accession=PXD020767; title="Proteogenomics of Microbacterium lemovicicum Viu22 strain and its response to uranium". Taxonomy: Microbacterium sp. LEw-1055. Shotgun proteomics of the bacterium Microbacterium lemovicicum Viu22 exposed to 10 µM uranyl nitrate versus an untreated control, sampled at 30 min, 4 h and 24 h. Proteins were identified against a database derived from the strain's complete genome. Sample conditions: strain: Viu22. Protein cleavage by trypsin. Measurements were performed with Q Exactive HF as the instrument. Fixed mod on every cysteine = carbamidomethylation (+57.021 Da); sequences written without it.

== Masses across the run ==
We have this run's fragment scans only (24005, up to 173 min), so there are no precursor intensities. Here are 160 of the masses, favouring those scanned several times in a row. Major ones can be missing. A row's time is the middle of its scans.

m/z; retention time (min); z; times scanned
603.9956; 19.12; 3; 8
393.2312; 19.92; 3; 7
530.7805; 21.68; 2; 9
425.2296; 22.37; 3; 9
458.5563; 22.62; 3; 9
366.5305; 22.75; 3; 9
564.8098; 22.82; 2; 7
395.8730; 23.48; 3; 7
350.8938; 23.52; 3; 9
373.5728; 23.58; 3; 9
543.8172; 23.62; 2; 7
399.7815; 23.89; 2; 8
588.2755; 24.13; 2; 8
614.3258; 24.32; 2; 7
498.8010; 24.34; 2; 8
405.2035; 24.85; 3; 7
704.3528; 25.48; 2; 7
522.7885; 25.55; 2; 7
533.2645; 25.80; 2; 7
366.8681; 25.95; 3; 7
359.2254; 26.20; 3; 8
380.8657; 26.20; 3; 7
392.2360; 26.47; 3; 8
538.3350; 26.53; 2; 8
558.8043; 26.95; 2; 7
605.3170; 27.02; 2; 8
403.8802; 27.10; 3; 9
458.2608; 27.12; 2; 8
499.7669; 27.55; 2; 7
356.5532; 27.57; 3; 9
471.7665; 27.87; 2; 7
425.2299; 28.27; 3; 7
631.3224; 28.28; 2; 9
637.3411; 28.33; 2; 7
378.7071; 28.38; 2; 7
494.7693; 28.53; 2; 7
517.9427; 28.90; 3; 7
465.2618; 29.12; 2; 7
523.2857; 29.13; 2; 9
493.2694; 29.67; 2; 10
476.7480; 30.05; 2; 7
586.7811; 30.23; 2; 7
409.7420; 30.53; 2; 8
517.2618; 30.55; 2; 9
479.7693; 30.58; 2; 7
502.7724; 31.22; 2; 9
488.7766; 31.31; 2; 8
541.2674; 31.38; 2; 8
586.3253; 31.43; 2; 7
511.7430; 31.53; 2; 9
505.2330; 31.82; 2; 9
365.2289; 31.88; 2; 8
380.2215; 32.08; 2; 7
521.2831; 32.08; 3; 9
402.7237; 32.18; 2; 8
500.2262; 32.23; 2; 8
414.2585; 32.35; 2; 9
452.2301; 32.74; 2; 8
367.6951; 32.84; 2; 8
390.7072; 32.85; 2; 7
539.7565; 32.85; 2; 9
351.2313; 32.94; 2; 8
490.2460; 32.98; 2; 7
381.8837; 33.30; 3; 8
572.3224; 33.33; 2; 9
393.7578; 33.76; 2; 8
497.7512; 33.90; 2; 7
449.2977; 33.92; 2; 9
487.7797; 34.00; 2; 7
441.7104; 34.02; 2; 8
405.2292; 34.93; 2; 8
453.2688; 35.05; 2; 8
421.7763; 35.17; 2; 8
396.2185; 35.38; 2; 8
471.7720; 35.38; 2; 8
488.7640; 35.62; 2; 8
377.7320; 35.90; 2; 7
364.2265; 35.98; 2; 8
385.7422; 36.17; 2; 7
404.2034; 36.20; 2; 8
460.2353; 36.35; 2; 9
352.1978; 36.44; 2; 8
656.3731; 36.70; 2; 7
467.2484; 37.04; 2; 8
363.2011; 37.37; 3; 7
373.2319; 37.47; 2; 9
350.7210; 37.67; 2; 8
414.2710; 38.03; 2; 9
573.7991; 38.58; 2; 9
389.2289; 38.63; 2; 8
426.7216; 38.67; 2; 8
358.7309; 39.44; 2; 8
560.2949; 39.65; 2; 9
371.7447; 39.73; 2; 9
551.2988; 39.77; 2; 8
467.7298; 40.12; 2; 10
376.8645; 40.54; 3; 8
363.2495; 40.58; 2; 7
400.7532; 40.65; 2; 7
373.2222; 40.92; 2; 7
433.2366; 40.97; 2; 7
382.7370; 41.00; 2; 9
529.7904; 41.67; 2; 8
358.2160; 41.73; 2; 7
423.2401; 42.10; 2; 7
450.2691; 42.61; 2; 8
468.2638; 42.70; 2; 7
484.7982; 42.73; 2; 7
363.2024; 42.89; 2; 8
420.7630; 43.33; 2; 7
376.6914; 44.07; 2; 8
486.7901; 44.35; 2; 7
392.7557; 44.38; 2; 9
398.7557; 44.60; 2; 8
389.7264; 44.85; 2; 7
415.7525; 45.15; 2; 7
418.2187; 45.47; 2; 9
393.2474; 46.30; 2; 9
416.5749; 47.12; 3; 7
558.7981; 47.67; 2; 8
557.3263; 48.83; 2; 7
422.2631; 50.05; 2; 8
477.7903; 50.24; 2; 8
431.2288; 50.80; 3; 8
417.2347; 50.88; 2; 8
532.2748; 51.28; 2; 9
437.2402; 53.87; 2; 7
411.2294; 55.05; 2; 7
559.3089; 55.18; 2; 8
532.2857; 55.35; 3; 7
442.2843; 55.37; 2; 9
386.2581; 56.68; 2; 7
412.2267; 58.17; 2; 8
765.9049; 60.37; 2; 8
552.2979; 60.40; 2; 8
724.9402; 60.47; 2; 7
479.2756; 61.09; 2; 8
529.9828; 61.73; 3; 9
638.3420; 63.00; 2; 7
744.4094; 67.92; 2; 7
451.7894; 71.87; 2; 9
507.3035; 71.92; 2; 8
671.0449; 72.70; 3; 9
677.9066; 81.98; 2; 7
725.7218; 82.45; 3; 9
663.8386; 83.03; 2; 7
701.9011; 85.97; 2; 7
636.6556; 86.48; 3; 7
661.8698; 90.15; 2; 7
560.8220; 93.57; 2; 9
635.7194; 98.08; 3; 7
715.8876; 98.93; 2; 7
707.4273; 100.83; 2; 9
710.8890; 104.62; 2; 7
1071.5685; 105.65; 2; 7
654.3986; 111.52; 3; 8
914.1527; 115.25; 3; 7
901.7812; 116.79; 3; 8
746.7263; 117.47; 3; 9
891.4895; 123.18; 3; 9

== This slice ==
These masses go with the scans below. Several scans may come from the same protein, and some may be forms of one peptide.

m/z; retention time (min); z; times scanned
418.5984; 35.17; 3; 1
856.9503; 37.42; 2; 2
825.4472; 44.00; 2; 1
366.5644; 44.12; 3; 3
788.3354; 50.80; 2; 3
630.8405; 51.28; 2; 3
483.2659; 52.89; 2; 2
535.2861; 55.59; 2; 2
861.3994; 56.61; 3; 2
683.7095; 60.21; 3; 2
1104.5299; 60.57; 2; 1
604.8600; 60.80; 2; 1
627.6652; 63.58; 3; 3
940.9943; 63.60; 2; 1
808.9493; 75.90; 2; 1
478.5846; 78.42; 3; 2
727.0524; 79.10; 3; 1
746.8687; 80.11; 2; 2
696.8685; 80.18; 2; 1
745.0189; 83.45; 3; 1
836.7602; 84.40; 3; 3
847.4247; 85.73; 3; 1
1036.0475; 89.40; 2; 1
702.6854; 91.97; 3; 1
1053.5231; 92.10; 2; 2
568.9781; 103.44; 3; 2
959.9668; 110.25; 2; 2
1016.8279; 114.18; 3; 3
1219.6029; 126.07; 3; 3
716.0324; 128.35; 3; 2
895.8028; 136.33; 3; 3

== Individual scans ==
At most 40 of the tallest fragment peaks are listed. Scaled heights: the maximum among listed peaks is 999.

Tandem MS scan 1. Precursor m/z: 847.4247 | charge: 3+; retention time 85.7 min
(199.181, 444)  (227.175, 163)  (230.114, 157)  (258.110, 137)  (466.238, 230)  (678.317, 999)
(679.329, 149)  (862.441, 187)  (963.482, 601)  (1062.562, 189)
Leading candidate: ILTDETTFTQEQAVTALPDRQY, very likely, 90%
Peak labels:
ion	m/z
y3	466.238
y5	678.317
y7	862.441
y8	963.482
y9	1062.562
b2	227.175
a2	199.181
int. TQ	230.114

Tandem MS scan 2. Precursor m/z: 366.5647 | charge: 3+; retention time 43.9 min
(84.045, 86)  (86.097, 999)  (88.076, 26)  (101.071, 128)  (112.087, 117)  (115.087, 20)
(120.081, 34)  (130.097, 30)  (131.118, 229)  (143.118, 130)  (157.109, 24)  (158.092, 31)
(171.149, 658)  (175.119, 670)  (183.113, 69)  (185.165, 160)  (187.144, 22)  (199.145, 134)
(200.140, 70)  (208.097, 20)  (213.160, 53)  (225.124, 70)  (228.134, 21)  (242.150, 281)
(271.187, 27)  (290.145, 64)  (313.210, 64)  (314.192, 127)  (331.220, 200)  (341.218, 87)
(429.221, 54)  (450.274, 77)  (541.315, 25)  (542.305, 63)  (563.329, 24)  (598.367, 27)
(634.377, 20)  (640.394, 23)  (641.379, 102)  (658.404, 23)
Leading candidate: VVLQVLDRR, near certain, 98%
Peak labels:
ion	m/z
y1	175.119
y2	331.220
y5	658.404
y7 2+	450.274
b2	199.145
y1-H2O	157.109
y1-NH3	158.092
y2-H2O	313.210
y2-NH3	314.192
y3-NH3	429.221
y4-H2O	541.315
y4-NH3	542.305
y5-H2O	640.394
y5-NH3	641.379
a2	171.149
int. VL-CO	185.165
int. QV-CO	200.140
int. VL	213.160
int. QV	228.134
int. LQ	242.150
int. VLQ	341.218
imm. Q-NH3	84.045
imm. L/I	86.097
imm. Q	101.071
imm. R-NH3	112.087

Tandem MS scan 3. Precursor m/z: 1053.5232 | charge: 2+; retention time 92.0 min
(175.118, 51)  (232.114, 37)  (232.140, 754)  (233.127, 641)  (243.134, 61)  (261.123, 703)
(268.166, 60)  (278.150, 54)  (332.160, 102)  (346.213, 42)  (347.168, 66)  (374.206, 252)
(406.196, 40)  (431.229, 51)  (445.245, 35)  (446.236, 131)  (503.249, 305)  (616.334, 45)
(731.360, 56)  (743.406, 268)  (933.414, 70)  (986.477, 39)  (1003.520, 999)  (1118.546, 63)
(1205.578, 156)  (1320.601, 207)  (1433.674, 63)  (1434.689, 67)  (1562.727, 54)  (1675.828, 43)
Leading candidate: VAPYLELDSDPYPTVVDGR, near certain, 99%
Peak labels:
ion	m/z
y1	175.118
y2	232.140
y3	347.168
y4	446.236
y7	743.406
y9	1003.520
y10	1118.546
y11	1205.578
y12	1320.601
y13	1433.674
y14	1562.727
y15	1675.828
b3	268.166
b4	431.229
int. PY-CO	233.127
int. LE	243.134
int. PY	261.123
int. APY	332.160
int. PYL	374.206
int. YLE	406.196
int. APYL	445.245
int. PYLE	503.249
int. PYLEL	616.334
int. PYLELD	731.360
y13 isotope	1434.689

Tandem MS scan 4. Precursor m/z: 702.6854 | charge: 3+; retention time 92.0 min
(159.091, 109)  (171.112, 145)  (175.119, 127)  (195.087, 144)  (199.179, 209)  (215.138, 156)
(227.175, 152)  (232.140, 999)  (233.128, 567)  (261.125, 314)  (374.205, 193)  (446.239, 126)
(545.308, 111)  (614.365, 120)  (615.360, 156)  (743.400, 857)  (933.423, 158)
The same neutral mass as scan 3, at another charge and at about the same time. Recurring here: that scan's y1, y2, y4 and y7.
Leading candidate: VAPYLELDSDPYPTVVDGR, very likely, 90%
Peak labels:
ion	m/z
y1	175.119
y2	232.140
y4	446.239
y5	545.308
y7	743.400
b2	171.112
int. PY-CO	233.128
int. PY	261.125
int. PYL	374.205

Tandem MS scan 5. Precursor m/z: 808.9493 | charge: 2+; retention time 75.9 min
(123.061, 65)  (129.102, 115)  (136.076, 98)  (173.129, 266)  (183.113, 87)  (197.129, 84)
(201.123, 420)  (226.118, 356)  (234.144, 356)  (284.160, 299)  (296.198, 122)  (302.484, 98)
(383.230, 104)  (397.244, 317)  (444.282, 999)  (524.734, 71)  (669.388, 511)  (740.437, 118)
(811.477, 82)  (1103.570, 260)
Leading candidate: LSLTVYEAAPQPLSK, near certain, 99%
Peak labels:
ion	m/z
y2	234.144
y4	444.282
y6	669.388
y7	740.437
y8	811.477
y10	1103.570
b2	201.123
y1-H2O	129.102
b2-H2O	183.113
b3-H2O	296.198
b4-H2O	397.244
a2	173.129
int. PQ	226.118
imm. Y	136.076

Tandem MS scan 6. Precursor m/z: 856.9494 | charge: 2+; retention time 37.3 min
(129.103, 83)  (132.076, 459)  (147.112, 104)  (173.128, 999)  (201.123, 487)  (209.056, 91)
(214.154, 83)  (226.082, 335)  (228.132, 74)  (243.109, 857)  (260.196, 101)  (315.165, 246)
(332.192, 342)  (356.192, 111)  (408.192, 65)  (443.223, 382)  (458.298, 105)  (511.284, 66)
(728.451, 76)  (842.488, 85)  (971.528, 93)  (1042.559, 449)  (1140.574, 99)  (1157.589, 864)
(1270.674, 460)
Leading candidate: SLNQIDAENNRPTLK, near certain, 99%
Peak labels:
ion	m/z
y1	147.112
y2	260.196
y4	458.298
y7	842.488
y8	971.528
y9	1042.559
y10	1157.589
y11	1270.674
b2	201.123
b3	315.165
b4	443.223
y1-H2O	129.103
y10-NH3	1140.574
a2	173.128
int. LN	228.132
int. NQ	243.109
int. LNQ	356.192

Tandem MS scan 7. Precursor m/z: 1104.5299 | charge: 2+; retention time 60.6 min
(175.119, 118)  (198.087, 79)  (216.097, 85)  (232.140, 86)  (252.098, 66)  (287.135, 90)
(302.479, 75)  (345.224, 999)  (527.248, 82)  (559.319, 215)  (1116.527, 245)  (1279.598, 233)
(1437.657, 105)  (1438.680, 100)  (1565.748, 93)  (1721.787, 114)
Leading candidate: QSASLGVQSAYGQQEDVDGIR, near certain, 99%
Peak labels:
ion	m/z
y1	175.119
y3	345.224
y5	559.319
y10	1116.527
y11	1279.598
y13	1437.657
b2	216.097
b3	287.135
b2-H2O	198.087
b6-NH3	527.248

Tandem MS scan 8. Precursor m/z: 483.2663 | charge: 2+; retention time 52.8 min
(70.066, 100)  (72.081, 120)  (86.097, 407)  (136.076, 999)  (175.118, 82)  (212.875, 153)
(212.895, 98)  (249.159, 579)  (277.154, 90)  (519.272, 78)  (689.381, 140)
Leading candidate: YLVAMNVR, very likely, 90%
Peak labels:
ion	m/z
y1	175.118
y4	519.272
y6	689.381
b2	277.154
a2	249.159
imm. V	72.081
imm. L/I	86.097
imm. Y	136.076

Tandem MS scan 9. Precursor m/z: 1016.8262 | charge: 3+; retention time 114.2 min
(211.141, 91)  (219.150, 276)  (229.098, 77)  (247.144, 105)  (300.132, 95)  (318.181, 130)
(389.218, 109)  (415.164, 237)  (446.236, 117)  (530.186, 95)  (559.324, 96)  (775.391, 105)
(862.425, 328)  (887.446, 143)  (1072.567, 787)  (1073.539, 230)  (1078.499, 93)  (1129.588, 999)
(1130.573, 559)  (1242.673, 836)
Leading candidate: FVAAMGGATVGDPMADDTVIGPLSSELAAER, very likely, 90%
Peak labels:
ion	m/z
y4	446.236
y5	559.324
y7	775.391
y8	862.425
y10	1072.567
y11	1129.588
y12	1242.673
b2	247.144
b3	318.181
b4	389.218
b10-H2O	887.446
a2	219.150
int. DPMA	415.164

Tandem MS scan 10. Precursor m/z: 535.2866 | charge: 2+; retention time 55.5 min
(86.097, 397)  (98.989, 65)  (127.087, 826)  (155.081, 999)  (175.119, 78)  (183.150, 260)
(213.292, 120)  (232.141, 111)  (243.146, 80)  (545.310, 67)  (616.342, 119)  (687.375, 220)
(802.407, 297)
Leading candidate: GPIDAALAEGR, near certain, 99%
Peak labels:
ion	m/z
y1	175.119
y2	232.141
y5	545.310
y6	616.342
y7	687.375
y8	802.407
b2	155.081
a2	127.087
imm. L/I	86.097

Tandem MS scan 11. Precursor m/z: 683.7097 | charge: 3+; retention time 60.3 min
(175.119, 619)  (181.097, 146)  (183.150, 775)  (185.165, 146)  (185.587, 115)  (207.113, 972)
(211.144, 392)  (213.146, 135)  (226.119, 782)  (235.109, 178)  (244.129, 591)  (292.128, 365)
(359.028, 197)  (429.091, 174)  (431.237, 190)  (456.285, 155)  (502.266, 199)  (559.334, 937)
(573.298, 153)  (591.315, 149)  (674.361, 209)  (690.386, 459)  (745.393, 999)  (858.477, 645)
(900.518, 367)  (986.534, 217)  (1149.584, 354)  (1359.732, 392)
Leading candidate: AYDKLVPIYQIADKQQR, near certain, 99%
Peak labels:
ion	m/z
y1	175.119
y3	431.237
y4	559.334
y5	674.361
y6	745.393
y7	858.477
y8	986.534
y9	1149.584
y11	1359.732
b2	235.109
b5	591.315
b6	690.386
b8	900.518
b5-H2O	573.298
a2	207.113
int. PI-CO	183.150
int. PI	211.144
int. DK	244.129
int. YQ	292.128
int. DKLV	456.285
int. PIYQ	502.266

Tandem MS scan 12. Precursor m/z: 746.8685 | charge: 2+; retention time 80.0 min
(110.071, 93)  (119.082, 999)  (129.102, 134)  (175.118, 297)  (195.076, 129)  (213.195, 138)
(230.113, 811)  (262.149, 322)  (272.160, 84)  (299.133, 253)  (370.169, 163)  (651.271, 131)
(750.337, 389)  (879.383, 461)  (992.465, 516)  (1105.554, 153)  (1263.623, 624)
Leading candidate: TQSALLEVMEESR, near certain, 99%
Peak labels:
ion	m/z
y1	175.118
y2	262.149
y5	651.271
y6	750.337
y7	879.383
y8	992.465
y9	1105.554
y11	1263.623
b2	230.113
b3-H2O	299.133
b4-H2O	370.169
int. SAL	272.160

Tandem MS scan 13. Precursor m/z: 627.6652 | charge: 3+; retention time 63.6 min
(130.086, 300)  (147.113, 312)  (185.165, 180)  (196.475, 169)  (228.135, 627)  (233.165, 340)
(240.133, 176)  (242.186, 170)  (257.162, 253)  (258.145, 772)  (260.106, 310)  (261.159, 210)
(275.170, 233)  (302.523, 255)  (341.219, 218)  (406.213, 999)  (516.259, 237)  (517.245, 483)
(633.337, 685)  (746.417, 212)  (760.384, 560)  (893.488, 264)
Leading candidate: LKETSSNVEFLVQMQK, near certain, 99%
Peak labels:
ion	m/z
y1	147.113
y2	275.170
y3	406.213
y5	633.337
y6	746.417
y7	893.488
b2	242.186
b7	760.384
y1-NH3	130.086
y2-H2O	257.162
y2-NH3	258.145
y4-H2O	516.259
y4-NH3	517.245
int. VQ	228.135
int. FL-CO	233.165
int. QM	260.106
int. FL	261.159
int. LVQ	341.219

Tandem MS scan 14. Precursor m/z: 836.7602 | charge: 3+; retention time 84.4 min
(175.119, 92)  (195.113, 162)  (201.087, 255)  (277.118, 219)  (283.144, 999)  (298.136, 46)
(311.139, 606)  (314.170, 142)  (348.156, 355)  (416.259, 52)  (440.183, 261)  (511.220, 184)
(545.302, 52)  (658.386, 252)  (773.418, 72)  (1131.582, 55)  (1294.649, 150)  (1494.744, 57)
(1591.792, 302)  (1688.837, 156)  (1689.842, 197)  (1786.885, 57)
Leading candidate: YFEAIVPPPAEYTEKDIEIQR, near certain, 99%
Peak labels:
ion	m/z
y1	175.119
y3	416.259
y4	545.302
y5	658.386
y6	773.418
y9	1131.582
y10	1294.649
y12	1494.744
y13	1591.792
y14	1688.837
b2	311.139
b3	440.183
b4	511.220
a2	283.144
int. PP	195.113
int. EA	201.087
int. FE	277.118
int. PAE	298.136
int. EAI	314.170
int. FEA	348.156
y14 isotope	1689.842

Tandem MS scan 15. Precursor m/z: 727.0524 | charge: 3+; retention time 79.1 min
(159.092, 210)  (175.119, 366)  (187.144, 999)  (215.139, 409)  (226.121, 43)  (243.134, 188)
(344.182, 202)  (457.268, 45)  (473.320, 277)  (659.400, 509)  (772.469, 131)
Leading candidate: TLELVKDYSDDQIWGLKR, very likely, 90%
Peak labels:
ion	m/z
y1	175.119
y4	473.320
y5	659.400
b2	215.139
b3	344.182
b4	457.268
a2	187.144
int. LE	243.134
imm. W	159.092

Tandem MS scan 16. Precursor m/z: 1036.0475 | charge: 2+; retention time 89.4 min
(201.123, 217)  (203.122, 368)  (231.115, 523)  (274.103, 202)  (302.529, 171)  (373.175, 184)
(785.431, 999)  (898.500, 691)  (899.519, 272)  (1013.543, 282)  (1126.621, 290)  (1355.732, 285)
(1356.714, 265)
Leading candidate: MVVTGDITQIDLPQGASGLR, very likely, 90%
Peak labels:
ion	m/z
y8	785.431
y9	898.500
y10	1013.543
y11	1126.621
y13	1355.732
b2	231.115
a2	203.122
int. VT	201.123
int. TGD	274.103
int. VTGD	373.175

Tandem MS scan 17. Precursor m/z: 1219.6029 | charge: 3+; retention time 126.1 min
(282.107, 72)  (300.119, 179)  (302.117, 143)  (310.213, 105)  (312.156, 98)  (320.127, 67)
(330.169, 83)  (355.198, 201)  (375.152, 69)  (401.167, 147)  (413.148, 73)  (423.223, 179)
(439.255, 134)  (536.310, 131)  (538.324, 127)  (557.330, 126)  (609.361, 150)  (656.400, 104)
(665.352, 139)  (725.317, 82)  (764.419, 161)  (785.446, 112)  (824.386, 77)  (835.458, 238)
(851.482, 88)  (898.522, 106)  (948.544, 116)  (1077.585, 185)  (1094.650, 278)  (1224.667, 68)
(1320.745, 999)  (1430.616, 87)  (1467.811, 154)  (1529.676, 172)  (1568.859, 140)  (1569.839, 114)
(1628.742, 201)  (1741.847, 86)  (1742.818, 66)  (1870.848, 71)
Leading candidate: DTTTGDTLSDSAHQVVLESMTFPEPVIEVAIEPK, very likely, 90%
Peak labels:
ion	m/z
y5	557.330
y6	656.400
y7	785.446
y8	898.522
y10	1094.650
y12	1320.745
y13	1467.811
y14	1568.859
b14	1430.616
b15	1529.676
b16	1628.742
y3-H2O	355.198
b3-H2O	300.119
b4-H2O	401.167
int. SMT-H2O	302.117
int. PVI	310.213
int. DTL-H2O	312.156
int. SMT	320.127
int. DTL	330.169
int. TTGD	375.152
int. PEPV	423.223
int. EPVI	439.255
int. PEPVI	536.310
int. PVIEV	538.324
int. PVIEVA	609.361
int. PEPVIE	665.352

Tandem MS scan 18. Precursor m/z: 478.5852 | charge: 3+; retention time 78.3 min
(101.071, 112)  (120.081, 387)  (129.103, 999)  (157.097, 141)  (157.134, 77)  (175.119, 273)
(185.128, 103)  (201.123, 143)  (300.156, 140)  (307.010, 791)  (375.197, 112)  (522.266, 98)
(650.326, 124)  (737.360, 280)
Leading candidate: GVLADIQSGAFAER, very likely, 90%
Peak labels:
ion	m/z
y1	175.119
y3	375.197
y4	522.266
y6	650.326
y7	737.360
b2	157.097
a2	129.103
int. LA-CO	157.134
int. LA	185.128
int. LAD	300.156
imm. Q	101.071
imm. F	120.081

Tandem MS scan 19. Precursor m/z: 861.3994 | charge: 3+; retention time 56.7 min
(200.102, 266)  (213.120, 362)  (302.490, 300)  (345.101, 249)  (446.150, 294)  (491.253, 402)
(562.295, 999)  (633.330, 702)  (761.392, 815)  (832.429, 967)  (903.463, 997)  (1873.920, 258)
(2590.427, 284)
Leading candidate: GDGDTIATTDTTTETAQAAQAATTNR, very likely, 90%
Peak labels:
ion	m/z
y4	491.253
y5	562.295
y6	633.330
y7	761.392
y8	832.429
y9	903.463
b4	345.101
b5	446.150
int. AQ	200.102

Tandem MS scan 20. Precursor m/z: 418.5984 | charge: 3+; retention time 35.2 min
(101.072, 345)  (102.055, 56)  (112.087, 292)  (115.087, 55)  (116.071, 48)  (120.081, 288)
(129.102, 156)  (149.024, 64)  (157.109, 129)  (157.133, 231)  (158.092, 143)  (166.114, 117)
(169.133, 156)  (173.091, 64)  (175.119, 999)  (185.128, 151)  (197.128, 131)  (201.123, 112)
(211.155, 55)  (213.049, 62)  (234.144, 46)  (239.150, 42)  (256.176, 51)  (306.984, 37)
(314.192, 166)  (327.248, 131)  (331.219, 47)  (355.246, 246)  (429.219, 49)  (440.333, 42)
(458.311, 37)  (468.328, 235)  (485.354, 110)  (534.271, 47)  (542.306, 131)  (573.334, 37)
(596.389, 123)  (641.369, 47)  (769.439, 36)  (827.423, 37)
Compared with scan 2, this peptide measures about 156.10 Da heavier. The peaks in common include scan 2's y1 and y2. Moved by the same mass: that scan's b2 to 355.246 (b3 here).
Leading candidate: RVVLQVLDRR, near certain, 99%
Peak labels:
ion	m/z
y1	175.119
y2	331.219
y2 2+	166.114
b2	256.176
b3	355.246
b4	468.328
b5	596.389
y1-H2O	157.109
y1-NH3	158.092
y2-NH3	314.192
y3-NH3	429.219
y4-NH3	542.306
y5-NH3	641.369
y6-NH3	769.439
b2-NH3	239.150
a3	327.248
a4	440.333
imm. Q	101.072
imm. R-NH3	112.087

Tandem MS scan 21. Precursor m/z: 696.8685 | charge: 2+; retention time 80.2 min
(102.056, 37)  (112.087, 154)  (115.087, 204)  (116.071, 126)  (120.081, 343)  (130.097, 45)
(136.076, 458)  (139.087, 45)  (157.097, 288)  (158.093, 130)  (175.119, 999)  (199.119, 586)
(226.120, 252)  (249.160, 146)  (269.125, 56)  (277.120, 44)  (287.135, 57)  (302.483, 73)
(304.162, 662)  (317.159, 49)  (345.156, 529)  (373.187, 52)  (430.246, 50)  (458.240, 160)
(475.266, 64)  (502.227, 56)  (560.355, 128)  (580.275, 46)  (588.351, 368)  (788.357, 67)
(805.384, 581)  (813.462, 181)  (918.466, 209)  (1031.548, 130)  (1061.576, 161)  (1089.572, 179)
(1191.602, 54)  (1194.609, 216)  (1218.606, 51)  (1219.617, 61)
Leading candidate: not identified

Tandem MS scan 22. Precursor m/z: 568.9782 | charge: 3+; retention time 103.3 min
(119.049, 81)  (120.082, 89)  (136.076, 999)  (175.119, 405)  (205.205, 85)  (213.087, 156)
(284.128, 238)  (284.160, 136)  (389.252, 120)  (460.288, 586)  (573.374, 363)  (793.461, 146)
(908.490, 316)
Leading candidate: LSTLPDAVDGYIATLR, very likely, 90%
Peak labels:
ion	m/z
y1	175.119
y3	389.252
y4	460.288
y5	573.374
y7	793.461
y8	908.490
b3-H2O	284.160
int. PD	213.087
int. PDA	284.128
imm. Y	136.076

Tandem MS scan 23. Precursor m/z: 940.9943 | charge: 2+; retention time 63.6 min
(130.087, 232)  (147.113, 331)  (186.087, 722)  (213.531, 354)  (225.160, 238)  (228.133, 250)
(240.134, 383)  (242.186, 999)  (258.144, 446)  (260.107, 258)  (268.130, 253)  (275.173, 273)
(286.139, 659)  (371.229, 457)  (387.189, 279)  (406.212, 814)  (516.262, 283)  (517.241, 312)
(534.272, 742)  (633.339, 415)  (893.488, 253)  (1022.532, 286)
Same neutral mass as scan 13, in a different charge state and at about the same time. Recurring here: scan 13's b2, y1, y2, y3, y5 and y7.
Leading candidate: LKETSSNVEFLVQMQK, near certain, 99%
Peak labels:
ion	m/z
y1	147.113
y2	275.173
y3	406.212
y4	534.272
y5	633.339
y7	893.488
y8	1022.532
b2	242.186
b3	371.229
y1-NH3	130.087
y2-NH3	258.144
y4-H2O	516.262
y4-NH3	517.241
b2-NH3	225.160
int. VQ	228.133
int. QM	260.107

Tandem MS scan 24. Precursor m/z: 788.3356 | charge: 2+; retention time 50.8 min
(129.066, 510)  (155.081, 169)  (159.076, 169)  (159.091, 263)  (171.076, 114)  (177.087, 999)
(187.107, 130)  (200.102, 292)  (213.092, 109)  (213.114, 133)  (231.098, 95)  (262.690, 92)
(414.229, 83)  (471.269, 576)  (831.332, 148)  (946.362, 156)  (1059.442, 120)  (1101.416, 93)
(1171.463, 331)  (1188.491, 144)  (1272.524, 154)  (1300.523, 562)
Leading candidate: unknown

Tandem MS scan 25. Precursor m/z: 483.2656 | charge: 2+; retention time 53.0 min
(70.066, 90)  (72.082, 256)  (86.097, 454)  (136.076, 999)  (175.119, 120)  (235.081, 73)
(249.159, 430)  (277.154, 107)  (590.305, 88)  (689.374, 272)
The same precursor as scan 8 and at about the same time. Recurring here: scan 8's b2, y1 and y6.
Leading candidate: YLVAMNVR, very likely, 90%
Peak labels:
ion	m/z
y1	175.119
y5	590.305
y6	689.374
b2	277.154
a2	249.159
imm. V	72.082
imm. L/I	86.097
imm. Y	136.076

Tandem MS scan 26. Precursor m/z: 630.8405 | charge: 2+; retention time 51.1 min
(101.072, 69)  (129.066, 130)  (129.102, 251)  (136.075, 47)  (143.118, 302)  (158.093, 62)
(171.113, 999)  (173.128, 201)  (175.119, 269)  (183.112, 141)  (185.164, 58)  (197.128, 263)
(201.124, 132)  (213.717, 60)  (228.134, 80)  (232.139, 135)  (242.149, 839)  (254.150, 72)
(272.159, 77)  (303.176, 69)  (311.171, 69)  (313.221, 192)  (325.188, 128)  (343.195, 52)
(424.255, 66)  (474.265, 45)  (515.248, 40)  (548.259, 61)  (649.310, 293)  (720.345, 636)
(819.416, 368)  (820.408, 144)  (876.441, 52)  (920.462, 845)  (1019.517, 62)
Leading candidate: LGAVTVATNMAGR, near certain, 99%
Peak labels:
ion	m/z
y1	175.119
y2	232.139
y3	303.176
y5	548.259
y6	649.310
y7	720.345
y8	819.416
y9	920.462
y10	1019.517
b2	171.113
b3	242.149
y1-NH3	158.093
b5-H2O	424.255
a2	143.118
int. GA-CO	101.072
int. GA	129.066
int. VT-CO	173.128
int. VT-H2O	183.112
int. VT	201.124
int. GAV	228.134
int. AVT-H2O	254.150
int. AVT	272.159

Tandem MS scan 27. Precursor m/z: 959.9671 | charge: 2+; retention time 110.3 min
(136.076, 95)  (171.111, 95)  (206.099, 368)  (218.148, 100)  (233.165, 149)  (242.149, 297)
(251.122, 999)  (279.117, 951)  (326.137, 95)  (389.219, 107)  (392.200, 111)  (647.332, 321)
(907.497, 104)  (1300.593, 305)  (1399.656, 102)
Leading candidate: MFIQVDDYFLSNDLAK, very likely, 90%
Peak labels:
ion	m/z
y2	218.148
y6	647.332
y8	907.497
y11	1300.593
y12	1399.656
b2	279.117
b3	392.200
a2	251.122
int. IQ	242.149
int. FIQ	389.219
imm. Y	136.076

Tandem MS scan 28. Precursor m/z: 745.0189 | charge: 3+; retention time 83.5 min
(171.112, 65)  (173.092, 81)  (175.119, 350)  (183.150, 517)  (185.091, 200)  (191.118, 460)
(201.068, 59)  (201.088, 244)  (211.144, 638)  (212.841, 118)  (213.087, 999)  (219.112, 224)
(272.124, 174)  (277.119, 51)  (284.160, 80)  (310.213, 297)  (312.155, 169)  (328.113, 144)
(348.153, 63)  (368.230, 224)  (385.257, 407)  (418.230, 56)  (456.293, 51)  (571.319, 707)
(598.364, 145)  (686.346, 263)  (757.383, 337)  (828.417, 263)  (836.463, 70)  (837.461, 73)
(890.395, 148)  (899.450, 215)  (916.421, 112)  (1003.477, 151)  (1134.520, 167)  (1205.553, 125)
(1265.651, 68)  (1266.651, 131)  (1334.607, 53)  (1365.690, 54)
Leading candidate: AFEAAERDLMAEAAADGEPIR, very likely, 90%
Peak labels:
ion	m/z
y1	175.119
y3	385.257
y5	571.319
y6	686.346
y7	757.383
y8	828.417
y9	899.450
b2	219.112
b3	348.153
b8	890.395
b9	1003.477
b10	1134.520
b11	1205.553
b12	1334.607
y3-NH3	368.230
a2	191.118
int. EA-CO	173.092
int. PI-CO	183.150
int. EA	201.088
int. PI	211.144
int. EAA	272.124
int. FE	277.119

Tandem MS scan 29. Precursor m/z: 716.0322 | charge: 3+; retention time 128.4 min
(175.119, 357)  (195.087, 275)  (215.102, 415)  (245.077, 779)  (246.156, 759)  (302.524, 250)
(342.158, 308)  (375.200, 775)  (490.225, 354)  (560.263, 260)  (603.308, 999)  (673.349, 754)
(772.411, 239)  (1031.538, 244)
Leading candidate: GHFFAIVDEVDSILIDEAR, near certain, 99%
Peak labels:
ion	m/z
y1	175.119
y2	246.156
y3	375.200
y4	490.225
y5	603.308
y9	1031.538
b2	195.087
b3	342.158
b5	560.263
b6	673.349
b7	772.411
int. VD	215.102
int. DE	245.077

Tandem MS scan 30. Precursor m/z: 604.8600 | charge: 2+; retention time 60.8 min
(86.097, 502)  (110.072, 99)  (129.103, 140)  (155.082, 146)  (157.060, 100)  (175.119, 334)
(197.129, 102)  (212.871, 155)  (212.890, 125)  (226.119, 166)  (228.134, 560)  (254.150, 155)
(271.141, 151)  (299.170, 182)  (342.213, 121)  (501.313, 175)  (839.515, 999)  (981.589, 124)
Leading candidate: AGVAAPQIGVGLR, very likely, 90%
Peak labels:
ion	m/z
y1	175.119
y5	501.313
y8	839.515
y10	981.589
b3	228.134
b4	299.170
int. PQ	226.119
imm. L/I	86.097

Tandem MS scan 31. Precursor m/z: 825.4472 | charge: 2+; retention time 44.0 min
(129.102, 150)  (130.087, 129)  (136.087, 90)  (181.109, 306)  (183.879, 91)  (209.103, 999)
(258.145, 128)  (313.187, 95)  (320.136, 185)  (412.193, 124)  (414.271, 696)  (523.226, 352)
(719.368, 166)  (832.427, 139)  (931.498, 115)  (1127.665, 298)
Leading candidate: HAEGQPVLVGTVSVEK, very likely, 90%
Peak labels:
ion	m/z
y11	1127.665
b2	209.103
b5	523.226
b8	832.427
b9	931.498
y1-H2O	129.102
y1-NH3	130.087
y2-H2O	258.145
b3-H2O	320.136
a2	181.109

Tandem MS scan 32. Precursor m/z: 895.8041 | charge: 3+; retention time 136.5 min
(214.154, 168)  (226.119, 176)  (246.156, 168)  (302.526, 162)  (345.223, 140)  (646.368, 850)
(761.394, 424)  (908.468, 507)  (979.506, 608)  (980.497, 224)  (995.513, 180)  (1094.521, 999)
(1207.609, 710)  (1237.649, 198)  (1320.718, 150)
Leading candidate: IEKPQAVDNLEQIIDAFDGIMVAR, very likely, 90%
Peak labels:
ion	m/z
y2	246.156
y3	345.223
y6	646.368
y7	761.394
y8	908.468
y9	979.506
y10	1094.521
y11	1207.609
y12	1320.718
b9	995.513
b11	1237.649
int. PQ	226.119

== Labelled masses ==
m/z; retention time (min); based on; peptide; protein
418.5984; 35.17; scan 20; RVVLQVLDRR; secA
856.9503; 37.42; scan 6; SLNQIDAENNRPTLK; -
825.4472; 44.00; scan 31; HAEGQPVLVGTVSVEK; a variant or close relative of secA
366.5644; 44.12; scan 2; VVLQVLDRR; secA
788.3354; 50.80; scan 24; no label; -
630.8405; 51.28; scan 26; LGAVTVATNMAGR; secA
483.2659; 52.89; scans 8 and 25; YLVAMNVR; -
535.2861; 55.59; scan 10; GPIDAALAEGR; -
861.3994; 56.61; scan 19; GDGDTIATTDTTTETAQAAQAATTNR; -
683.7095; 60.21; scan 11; AYDKLVPIYQIADKQQR; -
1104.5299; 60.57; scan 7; QSASLGVQSAYGQQEDVDGIR; -
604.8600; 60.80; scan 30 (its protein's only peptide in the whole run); AGVAAPQIGVGLR; Peptide deformylase (A0A4Y3QJU2) (rests on one peptide)
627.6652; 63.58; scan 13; LKETSSNVEFLVQMQK; -
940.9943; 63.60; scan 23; LKETSSNVEFLVQMQK; -
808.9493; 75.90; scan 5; LSLTVYEAAPQPLSK; -
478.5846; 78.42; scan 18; GVLADIQSGAFAER; -
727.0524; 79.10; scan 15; TLELVKDYSDDQIWGLKR; -
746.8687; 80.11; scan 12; TQSALLEVMEESR; MoxR-like ATPase (A0A4Y4B8H6)
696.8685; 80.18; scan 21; no label; -
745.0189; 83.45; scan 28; AFEAAERDLMAEAAADGEPIR; -
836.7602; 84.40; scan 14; YFEAIVPPPAEYTEKDIEIQR; -
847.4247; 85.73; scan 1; ILTDETTFTQEQAVTALPDRQY; -
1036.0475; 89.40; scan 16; MVVTGDITQIDLPQGASGLR; PhoH-like protein (A0A147F1I7)
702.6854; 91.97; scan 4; VAPYLELDSDPYPTVVDGR; -
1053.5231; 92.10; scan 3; VAPYLELDSDPYPTVVDGR; -
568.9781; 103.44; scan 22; LSTLPDAVDGYIATLR; -
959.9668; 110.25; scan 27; MFIQVDDYFLSNDLAK; -
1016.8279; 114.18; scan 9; FVAAMGGATVGDPMADDTVIGPLSSELAAER; -
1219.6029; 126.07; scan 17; DTTTGDTLSDSAHQVVLESMTFPEPVIEVAIEPK; -
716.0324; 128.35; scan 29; GHFFAIVDEVDSILIDEAR; secA
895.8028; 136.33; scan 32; IEKPQAVDNLEQIIDAFDGIMVAR; -

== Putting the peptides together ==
- Scans 2, 20, 26, 29 and 31: 5 peptides of Protein translocase subunit SecA (secA, A0A147F6V5, Microbacterium testaceum) or of its close relatives.